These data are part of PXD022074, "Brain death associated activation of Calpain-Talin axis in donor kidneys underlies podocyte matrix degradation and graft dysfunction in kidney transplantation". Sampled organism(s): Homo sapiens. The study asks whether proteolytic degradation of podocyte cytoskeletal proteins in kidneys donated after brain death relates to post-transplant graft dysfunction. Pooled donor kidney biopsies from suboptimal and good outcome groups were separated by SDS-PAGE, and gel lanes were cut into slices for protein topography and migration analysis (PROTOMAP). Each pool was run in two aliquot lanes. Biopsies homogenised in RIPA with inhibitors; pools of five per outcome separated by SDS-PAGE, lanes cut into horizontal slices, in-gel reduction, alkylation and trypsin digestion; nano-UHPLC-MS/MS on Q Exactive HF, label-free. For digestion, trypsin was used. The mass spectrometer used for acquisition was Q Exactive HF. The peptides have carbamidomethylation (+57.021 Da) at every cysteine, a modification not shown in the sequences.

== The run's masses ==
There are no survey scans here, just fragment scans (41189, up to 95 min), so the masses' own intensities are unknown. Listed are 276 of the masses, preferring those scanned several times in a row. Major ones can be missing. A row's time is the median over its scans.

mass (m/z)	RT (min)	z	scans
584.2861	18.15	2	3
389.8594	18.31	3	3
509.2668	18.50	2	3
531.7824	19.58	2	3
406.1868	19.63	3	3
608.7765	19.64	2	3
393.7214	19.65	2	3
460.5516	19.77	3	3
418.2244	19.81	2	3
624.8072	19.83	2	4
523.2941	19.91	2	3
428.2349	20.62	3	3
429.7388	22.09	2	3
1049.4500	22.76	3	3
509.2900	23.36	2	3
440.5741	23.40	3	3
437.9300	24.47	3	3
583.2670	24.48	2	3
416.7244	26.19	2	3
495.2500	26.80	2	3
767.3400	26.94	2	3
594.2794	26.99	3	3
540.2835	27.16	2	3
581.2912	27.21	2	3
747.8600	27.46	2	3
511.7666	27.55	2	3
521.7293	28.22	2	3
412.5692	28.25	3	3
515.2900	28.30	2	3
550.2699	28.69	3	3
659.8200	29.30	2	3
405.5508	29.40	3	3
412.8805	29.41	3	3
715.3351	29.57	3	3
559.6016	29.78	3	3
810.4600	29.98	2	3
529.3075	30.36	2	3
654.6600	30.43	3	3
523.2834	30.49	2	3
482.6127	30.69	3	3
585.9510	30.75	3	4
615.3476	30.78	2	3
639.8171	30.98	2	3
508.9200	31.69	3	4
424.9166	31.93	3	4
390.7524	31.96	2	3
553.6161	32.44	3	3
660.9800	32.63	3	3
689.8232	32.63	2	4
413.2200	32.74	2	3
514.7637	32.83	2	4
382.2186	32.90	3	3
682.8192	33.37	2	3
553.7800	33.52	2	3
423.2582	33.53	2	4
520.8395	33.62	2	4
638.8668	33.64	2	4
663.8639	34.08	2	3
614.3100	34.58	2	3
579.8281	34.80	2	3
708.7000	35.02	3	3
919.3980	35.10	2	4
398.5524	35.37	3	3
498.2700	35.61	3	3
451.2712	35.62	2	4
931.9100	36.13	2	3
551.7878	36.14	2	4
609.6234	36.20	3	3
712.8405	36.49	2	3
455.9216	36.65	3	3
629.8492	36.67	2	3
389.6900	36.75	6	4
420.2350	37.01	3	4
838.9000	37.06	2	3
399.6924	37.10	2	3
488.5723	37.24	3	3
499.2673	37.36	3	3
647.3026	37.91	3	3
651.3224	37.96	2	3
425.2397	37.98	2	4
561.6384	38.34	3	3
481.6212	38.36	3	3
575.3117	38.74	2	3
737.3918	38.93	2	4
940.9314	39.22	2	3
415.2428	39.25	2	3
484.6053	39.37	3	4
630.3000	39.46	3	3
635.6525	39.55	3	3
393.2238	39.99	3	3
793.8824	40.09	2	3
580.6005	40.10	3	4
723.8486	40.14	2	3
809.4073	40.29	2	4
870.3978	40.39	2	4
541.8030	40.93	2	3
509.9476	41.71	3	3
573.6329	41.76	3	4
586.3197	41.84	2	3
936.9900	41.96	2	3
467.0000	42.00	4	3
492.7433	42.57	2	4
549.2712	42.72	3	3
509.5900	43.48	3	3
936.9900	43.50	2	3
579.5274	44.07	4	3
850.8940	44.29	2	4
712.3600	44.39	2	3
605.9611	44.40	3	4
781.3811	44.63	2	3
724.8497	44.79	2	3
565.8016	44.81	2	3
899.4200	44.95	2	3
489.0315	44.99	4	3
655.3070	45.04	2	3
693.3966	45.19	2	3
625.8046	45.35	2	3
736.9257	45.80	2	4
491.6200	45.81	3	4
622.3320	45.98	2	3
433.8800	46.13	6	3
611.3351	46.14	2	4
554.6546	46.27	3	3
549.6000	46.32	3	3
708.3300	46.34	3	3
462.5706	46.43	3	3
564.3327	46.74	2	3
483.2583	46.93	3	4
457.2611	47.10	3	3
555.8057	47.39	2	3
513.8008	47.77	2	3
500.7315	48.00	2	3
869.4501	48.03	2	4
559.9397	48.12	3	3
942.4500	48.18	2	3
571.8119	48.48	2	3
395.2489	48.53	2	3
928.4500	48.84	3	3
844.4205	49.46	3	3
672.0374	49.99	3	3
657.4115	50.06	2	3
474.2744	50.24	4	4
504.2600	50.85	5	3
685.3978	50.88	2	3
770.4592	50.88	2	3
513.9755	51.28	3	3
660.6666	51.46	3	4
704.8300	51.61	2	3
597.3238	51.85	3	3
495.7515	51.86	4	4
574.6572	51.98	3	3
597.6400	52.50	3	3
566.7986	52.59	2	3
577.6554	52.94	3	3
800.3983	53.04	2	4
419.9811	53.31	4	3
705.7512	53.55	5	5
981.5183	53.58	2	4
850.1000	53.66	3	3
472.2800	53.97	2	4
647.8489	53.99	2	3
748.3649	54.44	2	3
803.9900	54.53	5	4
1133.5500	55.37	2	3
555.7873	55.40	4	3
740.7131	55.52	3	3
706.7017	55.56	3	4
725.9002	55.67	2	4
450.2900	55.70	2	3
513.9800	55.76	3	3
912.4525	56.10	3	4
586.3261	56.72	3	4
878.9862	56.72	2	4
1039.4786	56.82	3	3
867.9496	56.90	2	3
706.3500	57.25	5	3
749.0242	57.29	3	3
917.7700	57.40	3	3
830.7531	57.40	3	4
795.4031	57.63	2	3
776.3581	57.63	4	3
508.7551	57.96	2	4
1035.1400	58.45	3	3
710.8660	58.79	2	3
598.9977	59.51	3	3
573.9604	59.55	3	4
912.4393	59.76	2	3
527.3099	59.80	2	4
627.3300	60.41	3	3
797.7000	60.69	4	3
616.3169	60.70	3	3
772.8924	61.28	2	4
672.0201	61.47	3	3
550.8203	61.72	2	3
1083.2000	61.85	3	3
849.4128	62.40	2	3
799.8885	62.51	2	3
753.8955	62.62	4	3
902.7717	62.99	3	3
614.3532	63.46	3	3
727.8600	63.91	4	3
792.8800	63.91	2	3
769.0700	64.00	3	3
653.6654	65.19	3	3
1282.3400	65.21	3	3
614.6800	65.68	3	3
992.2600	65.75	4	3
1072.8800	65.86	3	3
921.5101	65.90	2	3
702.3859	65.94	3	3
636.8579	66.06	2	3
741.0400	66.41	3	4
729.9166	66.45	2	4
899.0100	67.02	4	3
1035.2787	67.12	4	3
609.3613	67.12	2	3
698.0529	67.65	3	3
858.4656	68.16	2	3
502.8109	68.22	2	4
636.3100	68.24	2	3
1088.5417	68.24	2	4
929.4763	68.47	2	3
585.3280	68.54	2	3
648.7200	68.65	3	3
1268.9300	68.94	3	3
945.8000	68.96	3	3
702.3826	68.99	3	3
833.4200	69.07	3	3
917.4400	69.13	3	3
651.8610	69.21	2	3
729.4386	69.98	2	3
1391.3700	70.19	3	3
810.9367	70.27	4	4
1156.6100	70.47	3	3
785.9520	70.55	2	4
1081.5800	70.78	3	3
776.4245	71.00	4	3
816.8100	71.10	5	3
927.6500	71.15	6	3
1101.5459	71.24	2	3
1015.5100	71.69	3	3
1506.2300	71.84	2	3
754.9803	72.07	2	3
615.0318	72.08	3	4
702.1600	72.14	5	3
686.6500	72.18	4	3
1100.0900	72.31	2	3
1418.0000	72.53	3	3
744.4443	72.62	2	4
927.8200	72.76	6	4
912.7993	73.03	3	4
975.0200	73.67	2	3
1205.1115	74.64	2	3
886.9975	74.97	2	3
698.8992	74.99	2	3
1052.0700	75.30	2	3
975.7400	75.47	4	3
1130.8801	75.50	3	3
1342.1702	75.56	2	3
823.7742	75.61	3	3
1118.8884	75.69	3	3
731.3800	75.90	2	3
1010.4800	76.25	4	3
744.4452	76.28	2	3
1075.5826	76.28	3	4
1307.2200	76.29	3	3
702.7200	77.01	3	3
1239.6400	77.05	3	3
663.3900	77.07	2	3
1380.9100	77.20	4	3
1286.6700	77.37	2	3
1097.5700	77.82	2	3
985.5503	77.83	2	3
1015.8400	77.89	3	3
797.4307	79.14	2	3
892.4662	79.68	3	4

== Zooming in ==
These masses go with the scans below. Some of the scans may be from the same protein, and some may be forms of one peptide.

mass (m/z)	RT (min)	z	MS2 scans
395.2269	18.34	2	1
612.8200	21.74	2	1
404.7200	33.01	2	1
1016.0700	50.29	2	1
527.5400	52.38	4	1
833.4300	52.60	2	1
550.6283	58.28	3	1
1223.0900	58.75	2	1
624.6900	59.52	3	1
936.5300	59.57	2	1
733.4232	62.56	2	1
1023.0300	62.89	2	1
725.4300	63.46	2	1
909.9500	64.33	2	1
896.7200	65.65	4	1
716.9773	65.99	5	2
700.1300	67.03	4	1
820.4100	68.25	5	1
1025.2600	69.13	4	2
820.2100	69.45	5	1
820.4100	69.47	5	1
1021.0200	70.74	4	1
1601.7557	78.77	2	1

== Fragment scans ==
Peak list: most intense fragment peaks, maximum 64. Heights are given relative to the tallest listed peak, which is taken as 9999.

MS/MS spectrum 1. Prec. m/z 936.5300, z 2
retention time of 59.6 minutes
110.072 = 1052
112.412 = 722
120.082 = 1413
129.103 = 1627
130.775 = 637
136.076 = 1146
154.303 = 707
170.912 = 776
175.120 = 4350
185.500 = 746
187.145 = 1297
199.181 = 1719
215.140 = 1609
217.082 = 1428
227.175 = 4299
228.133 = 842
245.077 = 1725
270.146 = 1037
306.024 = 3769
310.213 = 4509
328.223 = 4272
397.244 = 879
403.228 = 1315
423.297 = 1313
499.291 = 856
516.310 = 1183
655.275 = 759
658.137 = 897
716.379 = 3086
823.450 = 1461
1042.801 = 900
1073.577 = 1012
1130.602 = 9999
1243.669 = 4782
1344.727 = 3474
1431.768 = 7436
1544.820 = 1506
Fragment annotation: 175.120 is y1+, 403.228 is y3+, 516.310 is y4+, 1073.577 is y9+, 1130.602 is y10+, 1344.727 is y12+, 1431.768 is y13+, 716.379 is y13++, 1544.820 is y14+, 823.450 is y15++, 227.175 is b2+, 328.223 is b3+, 1243.669 is b12+, 499.291 is y4-NH3+, 310.213 is b3-H2O+, 423.297 is b4-H2O+, 199.181 is a2+, 187.145 is int(LT-CO), 215.140 is int(LT), 228.133 is int(LGG), 110.072 is immonium H, 136.076 is immonium Y
Best hit: ILTISTLGGSHYLLLDR
Confidence: 0.99
Not ruled out: none in contention
Protein: UDP-glucuronosyltransferase 3A1 (UGT3A1, Q6NUS8)

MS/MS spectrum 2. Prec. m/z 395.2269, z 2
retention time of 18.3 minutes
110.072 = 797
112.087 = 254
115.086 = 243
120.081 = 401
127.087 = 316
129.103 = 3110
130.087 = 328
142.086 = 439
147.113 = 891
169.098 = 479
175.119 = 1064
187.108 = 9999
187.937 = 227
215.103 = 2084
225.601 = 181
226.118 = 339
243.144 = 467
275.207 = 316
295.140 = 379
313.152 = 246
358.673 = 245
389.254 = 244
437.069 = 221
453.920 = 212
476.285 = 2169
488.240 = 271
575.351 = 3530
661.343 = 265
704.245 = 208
Fragment annotation: 147.113 is y1+, 275.207 is y2+, 389.254 is y3+, 476.285 is y4+, 575.351 is y5+, 215.103 is b2+, 129.103 is y1-H2O+, 130.087 is y1-NH3+, 187.108 is a2+, 243.144 is int(NK)
Best hit: DVVSNKK
Confidence: 0.99
Not ruled out: none in contention
Protein: UDP-glucuronosyltransferase 2B7 (UGT2B7, P16662) (or a close relative)

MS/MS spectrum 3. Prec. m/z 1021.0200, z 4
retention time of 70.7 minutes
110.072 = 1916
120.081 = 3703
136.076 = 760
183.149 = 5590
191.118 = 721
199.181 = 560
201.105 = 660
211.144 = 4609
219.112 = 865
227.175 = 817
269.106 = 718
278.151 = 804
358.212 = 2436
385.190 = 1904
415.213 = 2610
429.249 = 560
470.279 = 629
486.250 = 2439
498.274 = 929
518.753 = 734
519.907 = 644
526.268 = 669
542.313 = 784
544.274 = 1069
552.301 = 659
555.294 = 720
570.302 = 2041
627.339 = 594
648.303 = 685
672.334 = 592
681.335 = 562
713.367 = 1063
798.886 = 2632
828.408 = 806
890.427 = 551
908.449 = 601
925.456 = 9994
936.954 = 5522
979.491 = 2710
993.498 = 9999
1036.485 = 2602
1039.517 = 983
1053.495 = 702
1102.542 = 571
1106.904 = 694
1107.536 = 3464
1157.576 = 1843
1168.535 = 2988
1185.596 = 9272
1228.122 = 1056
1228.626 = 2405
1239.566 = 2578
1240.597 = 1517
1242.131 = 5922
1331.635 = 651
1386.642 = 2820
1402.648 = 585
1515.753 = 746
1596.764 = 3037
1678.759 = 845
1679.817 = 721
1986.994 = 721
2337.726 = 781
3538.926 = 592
Fragment annotation: 278.151 is y2+, 415.213 is y3+, 486.250 is y4+, 713.367 is y6+, 828.408 is y7+, 925.456 is y8+, 1053.495 is y9+, 1168.535 is y10+, 1239.566 is y11+, 1386.642 is y12+, 1596.764 is y14+, 798.886 is y14++, 219.112 is b2+, 570.302 is b5+, 1039.517 is b11+, 1331.635 is b13+, 1402.648 is b14+, 1515.753 is b15+, 908.449 is b17++, 936.954 is b18++, 993.498 is b19++, 1107.536 is b21++, 1185.596 is b23++, 1242.131 is b24++, 1036.485 is y9-NH3+, 518.753 is y9-NH3++, 201.105 is b2-H2O+, 552.301 is b5-H2O+, 191.118 is a2+, 183.149 is int(IP-CO), 211.144 is int(IP), 269.106 is int(HM), 358.212 is int(PLF), 385.190 is int(PMVG), 429.249 is int(PLFA), 498.274 is int(PMVGI), 544.274 is int(PLFAD), 648.303 is int(PDNIAH), 672.334 is int(PLFADQ), 110.072 is immonium H, 120.081 is immonium F, 136.076 is immonium Y
Best hit: AFITHGGANGIYEAIYHGIPMVGIPLFADQPDNIAHMK isolated at M+2
Confidence: 0.99
Not ruled out: none in contention
Protein: UDP-glucuronosyltransferase 2B7 (UGT2B7, P16662)

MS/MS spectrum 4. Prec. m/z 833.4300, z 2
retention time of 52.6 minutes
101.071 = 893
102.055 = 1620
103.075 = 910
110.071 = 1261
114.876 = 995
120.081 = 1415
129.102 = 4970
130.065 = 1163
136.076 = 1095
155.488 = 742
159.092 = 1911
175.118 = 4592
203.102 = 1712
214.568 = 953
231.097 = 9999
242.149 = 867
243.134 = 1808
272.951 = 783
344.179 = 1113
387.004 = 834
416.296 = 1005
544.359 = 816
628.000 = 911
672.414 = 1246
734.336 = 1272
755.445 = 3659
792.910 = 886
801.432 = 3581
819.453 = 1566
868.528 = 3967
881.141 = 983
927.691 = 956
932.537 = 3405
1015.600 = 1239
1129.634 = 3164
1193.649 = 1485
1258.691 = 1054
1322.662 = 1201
Fragment annotation: 175.118 is y1+, 416.296 is y3+, 544.359 is y4+, 672.414 is y5+, 819.453 is y6+, 932.537 is y7+, 1193.649 is y9+, 231.097 is b2+, 344.179 is b3+, 734.336 is b6+, 1015.600 is y8-CH4SO+, 1258.691 is y10-CH4SO+, 203.102 is a2+, 801.432 is p-CH4SO++, 242.149 is int(QI), 243.134 is int(EL), 101.071 is immonium Q, 102.055 is immonium E, 120.081 is immonium F
Best hit: TELENFIM[Oxidation]QQIKR
Confidence: 0.90
Not ruled out: none in contention
Protein: UDP-glucuronosyltransferase 2B7 (UGT2B7, P16662)

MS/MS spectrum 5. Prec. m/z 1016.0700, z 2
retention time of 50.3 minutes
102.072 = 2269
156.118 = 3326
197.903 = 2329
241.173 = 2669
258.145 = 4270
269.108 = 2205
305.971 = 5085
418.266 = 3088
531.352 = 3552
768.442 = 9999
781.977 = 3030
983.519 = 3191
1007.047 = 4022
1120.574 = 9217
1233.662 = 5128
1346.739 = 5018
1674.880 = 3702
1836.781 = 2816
Fragment annotation: 768.442 is y7+, 983.519 is y9+, 1120.574 is y10+, 1233.662 is y11+, 1346.739 is y12+, 258.145 is b3+, 1007.047 is p-H2O++
Best hit: SAVVAASVILHSQPLSPAQR
Confidence: 0.90
Not ruled out: none in contention
Protein: UDP-glucuronosyltransferase 3A1 (UGT3A1, Q6NUS8)

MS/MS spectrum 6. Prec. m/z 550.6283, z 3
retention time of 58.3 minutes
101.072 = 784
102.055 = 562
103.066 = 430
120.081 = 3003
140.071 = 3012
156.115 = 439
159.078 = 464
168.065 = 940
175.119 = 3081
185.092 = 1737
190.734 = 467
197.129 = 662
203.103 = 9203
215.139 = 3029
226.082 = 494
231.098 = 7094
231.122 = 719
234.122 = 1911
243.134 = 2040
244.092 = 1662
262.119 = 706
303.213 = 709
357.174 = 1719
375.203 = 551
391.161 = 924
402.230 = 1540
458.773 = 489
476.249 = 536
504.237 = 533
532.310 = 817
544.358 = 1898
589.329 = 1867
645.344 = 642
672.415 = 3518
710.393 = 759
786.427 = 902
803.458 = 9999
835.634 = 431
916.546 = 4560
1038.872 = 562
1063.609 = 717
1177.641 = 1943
Against scan 4, this peptide measures about 15.98 Da lighter. Recurring here: that scan's b2+, y1+, y4+ and y5+. Shifted by that mass: scan 4's y6+ to 803.458, y7+ to 916.546, y9+ to 1177.641.
Fragment annotation: 175.119 is y1+, 303.213 is y2+, 544.358 is y4+, 672.415 is y5+, 803.458 is y6+, 402.230 is y6++, 916.546 is y7+, 458.773 is y7++, 1063.609 is y8+, 532.310 is y8++, 1177.641 is y9+, 589.329 is y9++, 710.393 is y11++, 231.098 is b2+, 786.427 is y6-NH3+, 645.344 is y10-NH3++, 203.103 is a2+, 215.139 is int(EL-CO), 226.082 is int(EN-H2O), 234.122 is int(NF-CO), 243.134 is int(EL), 244.092 is int(EN), 262.119 is int(NF), 357.174 is int(LEN), 375.203 is int(NFI), 391.161 is int(ENF), 101.072 is immonium Q, 102.055 is immonium E, 120.081 is immonium F
Best hit: TELENFIMQQIKR
Confidence: 0.99
Not ruled out: none in contention
Protein: UDP-glucuronosyltransferase 2B7 (UGT2B7, P16662)

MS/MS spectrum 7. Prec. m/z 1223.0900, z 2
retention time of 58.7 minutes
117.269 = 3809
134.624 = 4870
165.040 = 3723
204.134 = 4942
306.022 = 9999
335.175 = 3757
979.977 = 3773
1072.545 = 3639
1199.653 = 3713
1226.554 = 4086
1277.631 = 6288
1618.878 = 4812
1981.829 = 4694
Fragment annotation: 204.134 is y2+, 335.175 is y3+, 1277.631 is y12+, 1618.878 is y15+, 1072.545 is y19++
Best hit: WDQFYSEVLGRPTTLSETMGK
Confidence: 0.90
Not ruled out: none in contention
Protein: UDP-glucuronosyltransferase 2B7 (UGT2B7, P16662)

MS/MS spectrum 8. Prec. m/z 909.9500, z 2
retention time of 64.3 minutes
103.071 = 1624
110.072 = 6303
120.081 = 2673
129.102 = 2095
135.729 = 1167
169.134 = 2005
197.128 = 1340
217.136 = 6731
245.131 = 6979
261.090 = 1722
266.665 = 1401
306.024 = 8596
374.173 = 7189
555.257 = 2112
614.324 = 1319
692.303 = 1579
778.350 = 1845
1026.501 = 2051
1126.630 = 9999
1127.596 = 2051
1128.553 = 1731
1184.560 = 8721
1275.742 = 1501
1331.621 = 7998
Fragment annotation: 1026.501 is y8+, 1184.560 is y10+, 245.131 is b2+, 374.173 is b3+, 217.136 is a2+, 261.090 is int(ME), 120.081 is immonium F
Best hit: LMEIFGTQCSYLLSR isolated at M+1
Confidence: 0.90
Not ruled out: none in contention
Protein: UDP-glucuronosyltransferase 3A1 (UGT3A1, Q6NUS8)

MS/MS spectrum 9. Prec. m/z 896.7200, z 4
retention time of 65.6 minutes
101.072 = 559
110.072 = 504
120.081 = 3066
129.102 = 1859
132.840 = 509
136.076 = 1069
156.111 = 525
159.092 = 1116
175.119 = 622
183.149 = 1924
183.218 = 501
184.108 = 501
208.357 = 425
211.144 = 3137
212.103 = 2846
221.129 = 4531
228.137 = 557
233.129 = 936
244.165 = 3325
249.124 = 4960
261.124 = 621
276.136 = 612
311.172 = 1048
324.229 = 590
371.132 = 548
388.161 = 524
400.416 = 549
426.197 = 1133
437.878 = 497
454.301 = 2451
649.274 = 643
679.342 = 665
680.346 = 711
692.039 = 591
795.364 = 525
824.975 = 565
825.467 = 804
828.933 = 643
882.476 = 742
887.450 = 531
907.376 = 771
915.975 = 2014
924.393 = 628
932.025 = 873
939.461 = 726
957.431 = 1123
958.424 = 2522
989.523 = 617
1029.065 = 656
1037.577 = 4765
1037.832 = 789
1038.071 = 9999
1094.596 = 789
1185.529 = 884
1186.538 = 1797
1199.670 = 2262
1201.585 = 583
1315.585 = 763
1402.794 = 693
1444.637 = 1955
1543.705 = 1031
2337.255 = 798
Fragment annotation: 244.165 is y2+, 454.301 is y4+, 1402.794 is y13+, 824.975 is y15++, 882.476 is y16++, 932.025 is y17++, 989.523 is y18++, 1038.071 is y19++, 1094.596 is y20++, 1199.670 is y22++, 388.161 is b3+, 649.274 is b5+, 924.393 is b7+, 129.102 is y1-H2O+, 1029.065 is y19-H2O++, 371.132 is b3-NH3+, 907.376 is b7-NH3+, 324.229 is int(PLL), 101.072 is immonium Q, 110.072 is immonium H, 120.081 is immonium F, 136.076 is immonium Y, 159.092 is immonium W
Best hit: NSWNFQFPYPLLPN[Deamidated]VDFVGGLHCKPAKPLPK isolated at M+2
Confidence: 0.90
Not ruled out: none in contention
Protein: UDP-glucuronosyltransferase 2B7 (UGT2B7, P16662)

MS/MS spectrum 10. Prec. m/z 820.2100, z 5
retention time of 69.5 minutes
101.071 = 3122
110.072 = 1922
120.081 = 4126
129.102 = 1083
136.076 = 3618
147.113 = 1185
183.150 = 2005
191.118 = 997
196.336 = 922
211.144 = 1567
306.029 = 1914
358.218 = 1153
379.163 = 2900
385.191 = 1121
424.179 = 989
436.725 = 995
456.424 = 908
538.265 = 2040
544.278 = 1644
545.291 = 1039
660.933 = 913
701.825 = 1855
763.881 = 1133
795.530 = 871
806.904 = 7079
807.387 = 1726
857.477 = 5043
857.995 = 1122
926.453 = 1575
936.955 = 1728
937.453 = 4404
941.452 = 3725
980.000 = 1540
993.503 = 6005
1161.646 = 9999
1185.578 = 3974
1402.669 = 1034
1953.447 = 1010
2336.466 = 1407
Fragment annotation: 147.113 is y1+, 941.452 is y8+, 701.825 is y12++, 806.904 is y14++, 538.265 is y14+++, 926.453 is b10+, 1402.669 is b14+, 936.955 is b18++, 993.503 is b19++, 1185.578 is b23++, 129.102 is y1-H2O+, 191.118 is a2+, 183.150 is int(IP-CO), 211.144 is int(IP), 385.191 is int(PMVG), 544.278 is int(PLFAD), 101.071 is immonium Q, 110.072 is immonium H, 120.081 is immonium F, 136.076 is immonium Y, 937.453 is b18++ 13C
Best hit: AFITHGGANGIYEAIYHGIPMVGIPLFADQPDNIAHM[Oxidation]K isolated at M+2
Confidence: 0.55
Not ruled out: none in contention
Protein: UDP-glucuronosyltransferase 2B7 (UGT2B7, P16662), if the peptide is right

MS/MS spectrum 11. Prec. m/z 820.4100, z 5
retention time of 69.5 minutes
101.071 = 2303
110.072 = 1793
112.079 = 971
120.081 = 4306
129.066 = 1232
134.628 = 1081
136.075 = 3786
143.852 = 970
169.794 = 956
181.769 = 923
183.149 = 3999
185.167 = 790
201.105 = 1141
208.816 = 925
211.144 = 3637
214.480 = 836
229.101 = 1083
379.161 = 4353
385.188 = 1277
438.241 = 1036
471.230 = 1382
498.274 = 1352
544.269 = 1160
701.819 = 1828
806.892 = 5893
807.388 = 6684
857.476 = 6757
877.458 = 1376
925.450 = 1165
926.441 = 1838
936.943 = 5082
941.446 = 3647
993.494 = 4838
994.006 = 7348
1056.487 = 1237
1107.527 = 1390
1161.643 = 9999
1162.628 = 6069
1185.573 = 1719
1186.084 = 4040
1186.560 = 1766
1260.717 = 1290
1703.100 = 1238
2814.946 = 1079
Fragment annotation: 941.446 is y8+, 471.230 is y8++, 701.819 is y12++, 806.892 is y14++, 926.441 is b10+, 936.943 is b18++, 993.494 is b19++, 1107.527 is b21++, 1185.573 is b23++, 438.241 is y4-CH4SO+, 201.105 is b2-H2O+, 385.188 is int(PMVG), 498.274 is int(PMVGI), 544.269 is int(PLFAD), 101.071 is immonium Q, 110.072 is immonium H, 120.081 is immonium F, 136.075 is immonium Y, 807.388 is y14++ 13C, 1186.084 is b23++ 13C
Best hit: AFITHGGANGIYEAIYHGIPMVGIPLFADQPDNIAHM[Oxidation]K isolated at M+3
Confidence: 0.55
Not ruled out: none in contention
Protein: UDP-glucuronosyltransferase 2B7 (UGT2B7, P16662), if the peptide is right

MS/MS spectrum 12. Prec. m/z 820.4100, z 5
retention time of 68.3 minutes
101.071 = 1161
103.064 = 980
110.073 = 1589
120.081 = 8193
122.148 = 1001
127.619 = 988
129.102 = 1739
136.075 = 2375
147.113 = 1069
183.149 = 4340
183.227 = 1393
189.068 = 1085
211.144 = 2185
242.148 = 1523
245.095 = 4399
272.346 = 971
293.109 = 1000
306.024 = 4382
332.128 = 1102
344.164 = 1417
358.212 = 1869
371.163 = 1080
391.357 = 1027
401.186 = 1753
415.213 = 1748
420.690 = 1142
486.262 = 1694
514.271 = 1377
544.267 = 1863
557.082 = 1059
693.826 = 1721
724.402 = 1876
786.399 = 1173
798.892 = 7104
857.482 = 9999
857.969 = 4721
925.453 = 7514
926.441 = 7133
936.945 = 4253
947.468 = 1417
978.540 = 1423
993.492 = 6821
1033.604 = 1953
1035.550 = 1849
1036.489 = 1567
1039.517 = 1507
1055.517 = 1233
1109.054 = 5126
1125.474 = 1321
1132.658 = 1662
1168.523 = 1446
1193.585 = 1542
Fragment annotation: 147.113 is y1+, 415.213 is y3+, 925.453 is y8+, 1168.523 is y10+, 693.826 is y12++, 798.892 is y14++, 1055.517 is y19++, 926.441 is b10+, 1039.517 is b11+, 936.945 is b18++, 993.492 is b19++, 1193.585 is b23++, 129.102 is y1-H2O+, 1036.489 is y9-NH3+, 183.149 is int(IP-CO), 211.144 is int(IP), 245.095 is int(PM[Oxidation]), 344.164 is int(PM[Oxidation]V), 358.212 is int(PLF), 401.186 is int(PM[Oxidation]VG), 101.071 is immonium Q, 110.073 is immonium H, 120.081 is immonium F, 136.075 is immonium Y
Best hit: AFITHGGANGIYEAIYHGIPM[Oxidation]VGIPLFADQPDNIAHMK isolated at M+3
Confidence: 0.90
Not ruled out: none in contention
Protein: UDP-glucuronosyltransferase 2B7 (UGT2B7, P16662)

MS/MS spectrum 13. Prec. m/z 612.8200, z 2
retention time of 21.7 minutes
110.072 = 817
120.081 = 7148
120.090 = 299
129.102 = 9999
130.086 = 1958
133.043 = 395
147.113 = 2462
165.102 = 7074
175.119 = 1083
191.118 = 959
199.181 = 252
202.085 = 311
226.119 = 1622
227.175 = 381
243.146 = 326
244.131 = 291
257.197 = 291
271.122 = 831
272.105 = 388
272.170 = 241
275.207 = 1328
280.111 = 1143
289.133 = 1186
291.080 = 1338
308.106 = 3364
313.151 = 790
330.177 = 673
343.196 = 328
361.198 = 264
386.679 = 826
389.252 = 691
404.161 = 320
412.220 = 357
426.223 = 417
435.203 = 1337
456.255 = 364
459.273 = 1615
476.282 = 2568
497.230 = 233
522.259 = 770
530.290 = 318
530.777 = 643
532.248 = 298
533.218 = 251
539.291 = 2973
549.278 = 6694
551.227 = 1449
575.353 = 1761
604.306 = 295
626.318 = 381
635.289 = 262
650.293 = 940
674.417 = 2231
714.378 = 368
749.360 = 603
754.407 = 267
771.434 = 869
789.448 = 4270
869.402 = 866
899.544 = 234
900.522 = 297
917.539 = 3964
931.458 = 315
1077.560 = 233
Compared with scan 2, the neutral mass is about 435.19 Da heavier. Shared peaks include scan 2's y1+, y2+, y3+, y4+ and y5+. Moved by the same mass: scan 2's b2+ to 650.293 (b5+ here).
Fragment annotation: 147.113 is y1+, 275.207 is y2+, 389.252 is y3+, 476.282 is y4+, 575.353 is y5+, 674.417 is y6+, 789.448 is y7+, 917.539 is y8+, 459.273 is y8++, 1077.560 is y9+, 539.291 is y9++, 308.106 is b2+, 551.227 is b4+, 650.293 is b5+, 749.360 is b6+, 129.102 is y1-H2O+, 130.086 is y1-NH3+, 257.197 is y2-H2O+, 771.434 is y7-H2O+, 900.522 is y8-NH3+, 530.290 is y9-H2O++, 530.777 is y9-NH3++, 533.218 is b4-H2O+, 280.111 is a2+, 604.306 is p-NH3++, 243.146 is int(NK), 244.131 is int(KD), 289.133 is int(CK), 330.177 is int(SNK), 343.196 is int(KDV), 404.161 is int(CKD), 120.081 is immonium F, 133.043 is immonium C(cam)
Best hit: FCKDVVSNKK
Confidence: 0.90
Not ruled out: none in contention
Protein: UDP-glucuronosyltransferase 2B7 (UGT2B7, P16662) (or a close relative)

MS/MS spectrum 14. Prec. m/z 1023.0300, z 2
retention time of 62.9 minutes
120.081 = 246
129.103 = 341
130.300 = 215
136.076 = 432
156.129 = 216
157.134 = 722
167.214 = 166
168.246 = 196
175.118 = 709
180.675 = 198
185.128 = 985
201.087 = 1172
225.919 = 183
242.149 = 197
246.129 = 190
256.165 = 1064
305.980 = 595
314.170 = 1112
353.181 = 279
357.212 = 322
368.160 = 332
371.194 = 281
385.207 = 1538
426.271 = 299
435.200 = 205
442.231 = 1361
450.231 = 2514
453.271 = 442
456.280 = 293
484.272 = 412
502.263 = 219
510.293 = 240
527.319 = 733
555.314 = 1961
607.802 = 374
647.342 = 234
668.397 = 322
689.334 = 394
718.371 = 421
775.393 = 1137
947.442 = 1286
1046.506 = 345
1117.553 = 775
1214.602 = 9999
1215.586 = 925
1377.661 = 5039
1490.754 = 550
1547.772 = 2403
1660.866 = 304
Fragment annotation: nothing assigned
Best hit: unassigned

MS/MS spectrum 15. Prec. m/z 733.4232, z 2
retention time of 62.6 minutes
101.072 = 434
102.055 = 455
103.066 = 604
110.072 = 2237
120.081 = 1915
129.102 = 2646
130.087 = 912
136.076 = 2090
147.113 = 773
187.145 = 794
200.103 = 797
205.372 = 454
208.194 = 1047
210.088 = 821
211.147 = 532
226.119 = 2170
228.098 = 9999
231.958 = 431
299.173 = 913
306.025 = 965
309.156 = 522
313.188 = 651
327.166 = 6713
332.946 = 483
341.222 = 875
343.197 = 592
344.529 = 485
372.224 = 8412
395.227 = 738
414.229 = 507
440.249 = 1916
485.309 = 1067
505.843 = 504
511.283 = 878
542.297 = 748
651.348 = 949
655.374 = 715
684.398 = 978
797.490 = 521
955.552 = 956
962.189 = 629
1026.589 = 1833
Fragment annotation: 147.113 is y1+, 372.224 is y3+, 485.309 is y4+, 684.398 is y6+, 797.490 is y7+, 955.552 is y9+, 1026.589 is y10+, 228.098 is b2+, 327.166 is b3+, 440.249 is b4+, 511.283 is b5+, 129.102 is y1-H2O+, 130.087 is y1-NH3+, 210.088 is b2-H2O+, 309.156 is b3-H2O+, 651.348 is b7-H2O+, 200.103 is a2+, 299.173 is a3+, 226.119 is int(PQ), 313.188 is int(LAQ), 343.197 is int(IASA), 101.072 is immonium Q
Best hit: [Acetyl]-ANVIASALAQIPQK
Confidence: 0.85
Not ruled out: none in contention
Protein: UDP-glucuronosyltransferase 2B7 (UGT2B7, P16662)

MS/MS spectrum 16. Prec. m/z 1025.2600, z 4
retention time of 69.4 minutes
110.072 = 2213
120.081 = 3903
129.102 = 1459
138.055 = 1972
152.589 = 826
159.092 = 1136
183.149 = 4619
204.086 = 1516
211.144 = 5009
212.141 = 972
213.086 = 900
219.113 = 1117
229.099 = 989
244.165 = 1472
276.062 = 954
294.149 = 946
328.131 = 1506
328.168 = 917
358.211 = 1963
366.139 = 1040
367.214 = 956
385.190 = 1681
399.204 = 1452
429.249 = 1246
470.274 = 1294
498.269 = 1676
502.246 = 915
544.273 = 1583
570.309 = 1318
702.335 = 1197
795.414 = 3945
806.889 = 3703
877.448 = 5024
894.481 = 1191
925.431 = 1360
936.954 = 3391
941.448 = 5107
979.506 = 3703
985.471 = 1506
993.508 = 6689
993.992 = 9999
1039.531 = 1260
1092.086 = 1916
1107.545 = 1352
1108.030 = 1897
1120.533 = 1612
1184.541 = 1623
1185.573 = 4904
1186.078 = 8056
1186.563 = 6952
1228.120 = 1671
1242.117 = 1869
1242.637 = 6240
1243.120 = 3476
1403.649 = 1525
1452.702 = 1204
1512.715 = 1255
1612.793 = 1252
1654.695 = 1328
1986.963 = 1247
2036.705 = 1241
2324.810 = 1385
Fragment annotation: 294.149 is y2+, 502.246 is y4+, 941.448 is y8+, 1184.541 is y10+, 1612.793 is y14+, 806.889 is y14++, 219.113 is b2+, 570.309 is b5+, 1403.649 is b14+, 702.335 is b14++, 1986.963 is b19+, 993.992 is b19++, 1108.030 is b21++, 1186.078 is b23++, 1242.637 is b24++, 129.102 is y1-H2O+, 1185.573 is b12-H2O+, 1186.563 is b12-NH3+, 985.471 is b19-NH3++, 183.149 is int(IP-CO), 211.144 is int(IP), 213.086 is int(PD), 229.099 is int(PM), 328.168 is int(PMV), 358.211 is int(PLF), 385.190 is int(PMVG), 399.204 is int(GIPM), 429.249 is int(PLFA), 110.072 is immonium H, 120.081 is immonium F
Best hit: AFITHGGAN[Deamidated]GIYEAIYHGIPMVGIPLFADQPDNIAHM[Oxidation]K isolated at M+2
Confidence: 0.85
Not ruled out: AFITHGGANGIYEAIYHGIPMVGIPLFADQPDNIAHM[Oxidation]K isolated at M+3 - 0.05
Either deamidation, or the instrument picked a heavier isotope.
Protein: UDP-glucuronosyltransferase 2B7 (UGT2B7, P16662)

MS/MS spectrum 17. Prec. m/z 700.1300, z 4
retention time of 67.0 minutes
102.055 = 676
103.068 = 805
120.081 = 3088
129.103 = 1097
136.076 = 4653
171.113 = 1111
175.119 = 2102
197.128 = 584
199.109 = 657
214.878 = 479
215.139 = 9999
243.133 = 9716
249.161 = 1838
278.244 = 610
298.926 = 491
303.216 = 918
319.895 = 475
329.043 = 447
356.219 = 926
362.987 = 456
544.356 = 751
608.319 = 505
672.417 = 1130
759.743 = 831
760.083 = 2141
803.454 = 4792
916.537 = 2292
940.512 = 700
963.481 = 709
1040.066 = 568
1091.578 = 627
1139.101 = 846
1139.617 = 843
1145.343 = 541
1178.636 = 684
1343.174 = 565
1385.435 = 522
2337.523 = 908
Fragment annotation: 175.119 is y1+, 303.216 is y2+, 544.356 is y4+, 672.417 is y5+, 803.454 is y6+, 916.537 is y7+, 1178.636 is y9+, 940.512 is y15++, 1139.617 is y19++, 760.083 is y19+++, 243.133 is b2+, 356.219 is b3+, 215.139 is a2+, 171.113 is int(PT-CO), 199.109 is int(PT), 102.055 is immonium E, 120.081 is immonium F, 136.076 is immonium Y
Best hit: IEIYPTSLTKTELEN[Deamidated]FIMQQIKR isolated at M+1
Confidence: 0.60
Not ruled out: IEIYPTSLTKTELENFIMQQIKR isolated at M+2 - 0.30
Either deamidation, or the instrument picked a heavier isotope.
Protein: UDP-glucuronosyltransferase 2B7 (UGT2B7, P16662)

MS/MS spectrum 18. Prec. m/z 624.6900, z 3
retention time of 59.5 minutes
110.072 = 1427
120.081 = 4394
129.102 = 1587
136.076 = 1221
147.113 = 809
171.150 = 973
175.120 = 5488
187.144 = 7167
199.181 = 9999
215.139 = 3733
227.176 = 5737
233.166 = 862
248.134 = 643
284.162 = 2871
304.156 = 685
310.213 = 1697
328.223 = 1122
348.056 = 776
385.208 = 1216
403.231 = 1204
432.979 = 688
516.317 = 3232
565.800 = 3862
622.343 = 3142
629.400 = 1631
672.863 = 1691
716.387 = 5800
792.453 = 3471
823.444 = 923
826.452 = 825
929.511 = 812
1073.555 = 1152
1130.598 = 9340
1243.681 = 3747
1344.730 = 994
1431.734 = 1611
Same neutral mass as scan 1, in a different charge state and at about the same time. The peaks in common include scan 1's y1+, y3+, y4+, y9+, y10+, y12+, y13++ and y15++.
Fragment annotation: 175.120 is y1+, 403.231 is y3+, 516.317 is y4+, 629.400 is y5+, 792.453 is y6+, 929.511 is y7+, 1073.555 is y9+, 1130.598 is y10+, 565.800 is y10++, 1344.730 is y12+, 672.863 is y12++, 1431.734 is y13+, 716.387 is y13++, 823.444 is y15++, 227.176 is b2+, 328.223 is b3+, 1243.681 is b12+, 622.343 is b12++, 310.213 is b3-H2O+, 199.181 is a2+, 187.144 is int(LT-CO), 215.139 is int(LT), 110.072 is immonium H, 136.076 is immonium Y
Best hit: ILTISTLGGSHYLLLDR
Confidence: 0.99
Not ruled out: none in contention
Protein: UDP-glucuronosyltransferase 3A1 (UGT3A1, Q6NUS8)

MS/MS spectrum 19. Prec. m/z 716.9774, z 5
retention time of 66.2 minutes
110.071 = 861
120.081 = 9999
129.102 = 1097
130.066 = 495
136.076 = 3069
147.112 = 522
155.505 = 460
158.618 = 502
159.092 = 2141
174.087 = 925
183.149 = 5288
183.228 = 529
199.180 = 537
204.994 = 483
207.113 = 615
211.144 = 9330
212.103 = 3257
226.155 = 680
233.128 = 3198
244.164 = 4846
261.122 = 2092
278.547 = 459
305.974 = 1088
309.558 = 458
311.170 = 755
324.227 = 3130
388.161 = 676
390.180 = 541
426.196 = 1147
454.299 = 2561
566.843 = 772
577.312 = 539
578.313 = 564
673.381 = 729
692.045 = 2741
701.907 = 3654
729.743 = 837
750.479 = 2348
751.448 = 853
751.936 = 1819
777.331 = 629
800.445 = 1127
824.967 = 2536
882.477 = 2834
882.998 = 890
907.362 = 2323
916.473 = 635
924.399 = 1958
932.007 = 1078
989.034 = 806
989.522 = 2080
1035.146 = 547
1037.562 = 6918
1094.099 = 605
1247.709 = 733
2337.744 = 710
Fragment annotation: 147.112 is y1+, 244.164 is y2+, 454.299 is y4+, 750.479 is y7+, 673.381 is y12++, 701.907 is y13++, 751.448 is y14++, 824.967 is y15++, 882.477 is y16++, 932.007 is y17++, 989.034 is y18++, 1037.562 is y19++, 692.045 is y19+++, 1094.099 is y20++, 729.743 is y20+++, 388.161 is b3+, 777.331 is b6+, 924.399 is b7+, 129.102 is y1-H2O+, 226.155 is y2-H2O+, 907.362 is b7-NH3+, 174.087 is a2+, 183.149 is int(PL-CO), 211.144 is int(PL), 212.103 is int(PN), 233.128 is int(PY-CO), 261.122 is int(PY), 311.170 is int(PNV), 324.227 is int(PLL), 426.196 is int(PNVD), 110.071 is immonium H, 120.081 is immonium F, 136.076 is immonium Y, 159.092 is immonium W
Best hit: NSWNFQFPYPLLPNVDFVGGLHCKPAKPLPK
Confidence: 0.99
Not ruled out: none in contention
Protein: UDP-glucuronosyltransferase 2B7 (UGT2B7, P16662)

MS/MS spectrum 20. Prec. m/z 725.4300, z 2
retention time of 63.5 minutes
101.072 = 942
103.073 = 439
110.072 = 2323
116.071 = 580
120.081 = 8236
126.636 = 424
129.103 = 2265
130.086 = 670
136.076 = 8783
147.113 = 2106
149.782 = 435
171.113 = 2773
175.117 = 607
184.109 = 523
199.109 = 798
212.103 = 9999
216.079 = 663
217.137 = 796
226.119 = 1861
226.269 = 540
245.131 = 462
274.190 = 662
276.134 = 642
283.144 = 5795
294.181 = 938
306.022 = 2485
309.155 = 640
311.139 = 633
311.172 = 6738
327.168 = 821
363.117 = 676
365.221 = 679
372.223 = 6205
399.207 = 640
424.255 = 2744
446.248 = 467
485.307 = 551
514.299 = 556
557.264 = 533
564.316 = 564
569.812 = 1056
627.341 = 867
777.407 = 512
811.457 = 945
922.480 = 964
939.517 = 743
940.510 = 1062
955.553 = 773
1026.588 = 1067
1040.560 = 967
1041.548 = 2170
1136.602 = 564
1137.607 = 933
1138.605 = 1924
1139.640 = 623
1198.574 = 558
Compared with scan 15, this peptide measures about 15.99 Da lighter. The peaks in common include that scan's y1+, y3+, y4+, y9+ and y10+. Shifted by that mass: that scan's b3+ to 311.172, b4+ to 424.255.
Fragment annotation: 147.113 is y1+, 372.223 is y3+, 485.307 is y4+, 955.553 is y9+, 1026.588 is y10+, 212.103 is b2+, 311.172 is b3+, 424.255 is b4+, 129.103 is y1-H2O+, 130.086 is y1-NH3+, 564.316 is b6-H2O+, 184.109 is a2+, 101.072 is immonium Q
Best hit: [Delta:H(2)C(2)]-ANVIASALAQIPQK
Confidence: 0.85
Not ruled out: none in contention
Protein: UDP-glucuronosyltransferase 2B7 (UGT2B7, P16662)

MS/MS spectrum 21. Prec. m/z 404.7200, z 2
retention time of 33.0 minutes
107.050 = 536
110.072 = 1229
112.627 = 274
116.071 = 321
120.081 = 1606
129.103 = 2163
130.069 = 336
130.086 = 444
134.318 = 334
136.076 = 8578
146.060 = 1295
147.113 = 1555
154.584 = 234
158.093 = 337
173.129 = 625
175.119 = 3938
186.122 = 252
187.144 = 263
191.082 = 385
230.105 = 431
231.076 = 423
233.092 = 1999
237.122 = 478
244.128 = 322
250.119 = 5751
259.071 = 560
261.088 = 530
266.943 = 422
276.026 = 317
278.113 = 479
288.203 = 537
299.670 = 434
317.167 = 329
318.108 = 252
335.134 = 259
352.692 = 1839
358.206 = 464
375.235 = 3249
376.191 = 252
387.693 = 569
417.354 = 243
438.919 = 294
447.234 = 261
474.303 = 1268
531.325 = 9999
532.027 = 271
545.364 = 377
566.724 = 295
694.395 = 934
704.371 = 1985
Fragment annotation: 175.119 is y1+, 288.203 is y2+, 375.235 is y3+, 474.303 is y4+, 531.325 is y5+, 278.113 is b2+, 335.134 is b3+, 158.093 is y1-NH3+, 358.206 is y3-NH3+, 261.088 is b2-NH3+, 318.108 is b3-NH3+, 250.119 is a2+, 244.128 is int(GVS), 136.076 is immonium Y
Best hit: NYGVSIR
Confidence: 0.99
Not ruled out: none in contention
Protein: UDP-glucuronosyltransferase 3A1 (UGT3A1, Q6NUS8)

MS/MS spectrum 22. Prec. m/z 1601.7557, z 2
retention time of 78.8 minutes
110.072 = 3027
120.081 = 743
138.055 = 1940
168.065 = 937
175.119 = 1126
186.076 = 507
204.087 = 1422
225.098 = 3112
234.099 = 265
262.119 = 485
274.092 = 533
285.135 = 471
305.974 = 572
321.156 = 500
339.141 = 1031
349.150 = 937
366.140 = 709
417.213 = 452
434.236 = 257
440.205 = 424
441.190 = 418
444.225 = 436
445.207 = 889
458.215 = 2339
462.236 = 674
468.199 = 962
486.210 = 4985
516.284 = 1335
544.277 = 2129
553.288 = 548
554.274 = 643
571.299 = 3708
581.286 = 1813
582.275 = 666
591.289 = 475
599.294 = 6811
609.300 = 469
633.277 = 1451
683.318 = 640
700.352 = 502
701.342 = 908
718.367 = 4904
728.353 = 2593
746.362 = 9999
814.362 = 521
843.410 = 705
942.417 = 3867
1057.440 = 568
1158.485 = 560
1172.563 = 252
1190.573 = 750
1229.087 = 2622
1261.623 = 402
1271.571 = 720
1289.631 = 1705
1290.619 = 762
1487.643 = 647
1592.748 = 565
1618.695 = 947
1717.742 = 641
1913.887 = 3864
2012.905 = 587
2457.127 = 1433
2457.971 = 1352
Fragment annotation: 175.119 is y1+, 582.275 is y4+, 683.318 is y5+, 814.362 is y6+, 942.417 is y7+, 1057.440 is y8+, 1158.485 is y9+, 1271.571 is y10+, 1487.643 is y12+, 1618.695 is y13+, 1717.742 is y14+, 1913.887 is y16+, 2457.127 is y21+, 1229.087 is y21++, 225.098 is b2+, 339.141 is b4+, 486.210 is b5+, 599.294 is b6+, 746.362 is b7+, 843.410 is b8+, 1190.573 is b11+, 1289.631 is b12+, 468.199 is b5-H2O+, 581.286 is b6-H2O+, 728.353 is b7-H2O+, 1172.563 is b11-H2O+, 458.215 is a5+, 571.299 is a6+, 718.367 is a7+, 1592.748 is p-H2O++, 262.119 is int(GGF), 349.150 is int(SGGF), 445.207 is int(PPSY), 544.277 is int(PPSYV), 110.072 is immonium H, 120.081 is immonium F
Best hit: HSGGFIFPPSYVPVVMSELTDQMTFMER
Confidence: 0.99
Not ruled out: none in contention
Protein: UDP-glucuronosyltransferase 2B7 (UGT2B7, P16662)

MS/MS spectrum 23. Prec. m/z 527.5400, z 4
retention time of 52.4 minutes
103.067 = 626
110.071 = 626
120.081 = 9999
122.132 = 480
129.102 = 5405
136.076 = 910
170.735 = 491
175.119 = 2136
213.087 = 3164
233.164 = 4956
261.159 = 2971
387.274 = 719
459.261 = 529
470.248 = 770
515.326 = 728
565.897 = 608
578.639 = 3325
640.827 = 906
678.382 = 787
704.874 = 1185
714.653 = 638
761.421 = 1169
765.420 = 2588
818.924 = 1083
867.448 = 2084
Fragment annotation: 175.119 is y1+, 387.274 is y3+, 515.326 is y4+, 678.382 is y5+, 765.420 is y6+, 640.827 is y10++, 704.874 is y11++, 470.248 is y11+++, 761.421 is y12++, 818.924 is y13++, 867.448 is y14++, 578.639 is y14+++, 261.159 is b2+, 233.164 is a2+, 213.087 is int(PD), 120.081 is immonium F, 136.076 is immonium Y
Best hit: FLIPDIKEEEKSYQVIR
Confidence: 0.99
Not ruled out: none in contention
Protein: UDP-glucuronosyltransferase 3A1 (UGT3A1, Q6NUS8)

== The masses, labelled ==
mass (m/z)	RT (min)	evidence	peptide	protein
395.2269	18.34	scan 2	DVVSNKK	UGT2B7 (or a close relative)
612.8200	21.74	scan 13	FCKDVVSNKK	UGT2B7 (or a close relative)
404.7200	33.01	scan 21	NYGVSIR	UGT3A1
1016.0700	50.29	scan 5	SAVVAASVILHSQPLSPAQR	UGT3A1
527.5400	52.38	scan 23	FLIPDIKEEEKSYQVIR	UGT3A1
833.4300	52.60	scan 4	TELENFIM[Oxidation]QQIKR	UGT2B7
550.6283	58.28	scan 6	TELENFIMQQIKR	UGT2B7
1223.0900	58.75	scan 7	WDQFYSEVLGRPTTLSETMGK	UGT2B7
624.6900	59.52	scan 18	ILTISTLGGSHYLLLDR	UGT3A1
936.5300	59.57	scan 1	ILTISTLGGSHYLLLDR	UGT3A1
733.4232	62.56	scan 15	[Acetyl]-ANVIASALAQIPQK	UGT2B7
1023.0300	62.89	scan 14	unlabelled	-
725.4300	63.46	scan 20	[Delta:H(2)C(2)]-ANVIASALAQIPQK	UGT2B7
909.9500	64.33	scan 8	LMEIFGTQCSYLLSR isolated at M+1	UGT3A1
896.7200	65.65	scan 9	NSWNFQFPYPLLPN[Deamidated]VDFVGGLHCKPAKPLPK isolated at M+2	UGT2B7
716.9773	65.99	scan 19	NSWNFQFPYPLLPNVDFVGGLHCKPAKPLPK	UGT2B7
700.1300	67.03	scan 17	IEIYPTSLTKTELEN[Deamidated]FIMQQIKR isolated at M+1 (uncertain)	UGT2B7
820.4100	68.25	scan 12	AFITHGGANGIYEAIYHGIPM[Oxidation]VGIPLFADQPDNIAHMK isolated at M+3	UGT2B7
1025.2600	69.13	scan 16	AFITHGGAN[Deamidated]GIYEAIYHGIPMVGIPLFADQPDNIAHM[Oxidation]K isolated at M+2	UGT2B7
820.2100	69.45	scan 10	AFITHGGANGIYEAIYHGIPMVGIPLFADQPDNIAHM[Oxidation]K isolated at M+2 (uncertain)	UGT2B7, if the peptide is right
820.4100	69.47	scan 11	AFITHGGANGIYEAIYHGIPMVGIPLFADQPDNIAHM[Oxidation]K isolated at M+3 (uncertain)	UGT2B7, if the peptide is right
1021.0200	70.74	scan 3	AFITHGGANGIYEAIYHGIPMVGIPLFADQPDNIAHMK isolated at M+2	UGT2B7
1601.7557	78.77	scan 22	HSGGFIFPPSYVPVVMSELTDQMTFMER	UGT2B7

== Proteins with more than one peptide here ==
- Scans 1, 5, 8, 18, 21 and 23: 5 peptides of UDP-glucuronosyltransferase 3A1 (UGT3A1, Q6NUS8). These scans cover residues 25-41, 62-78, 113-127, 405-411 and 435-454 of its 523 residues.
- Scans 2, 3, 4, 6, 7, 9, 12, 13, 15, 16, 17, 19, 20 and 22: 9 peptides of UDP-glucuronosyltransferase 2B7 (UGT2B7, P16662). These scans cover residues 74-96, 126-135, 183-210, 232-252, 260-290, 321-334 and 370-407 of its 529 residues. 2 of the peptides could also come from a close relative. Scans 10 and 11 may belong here too.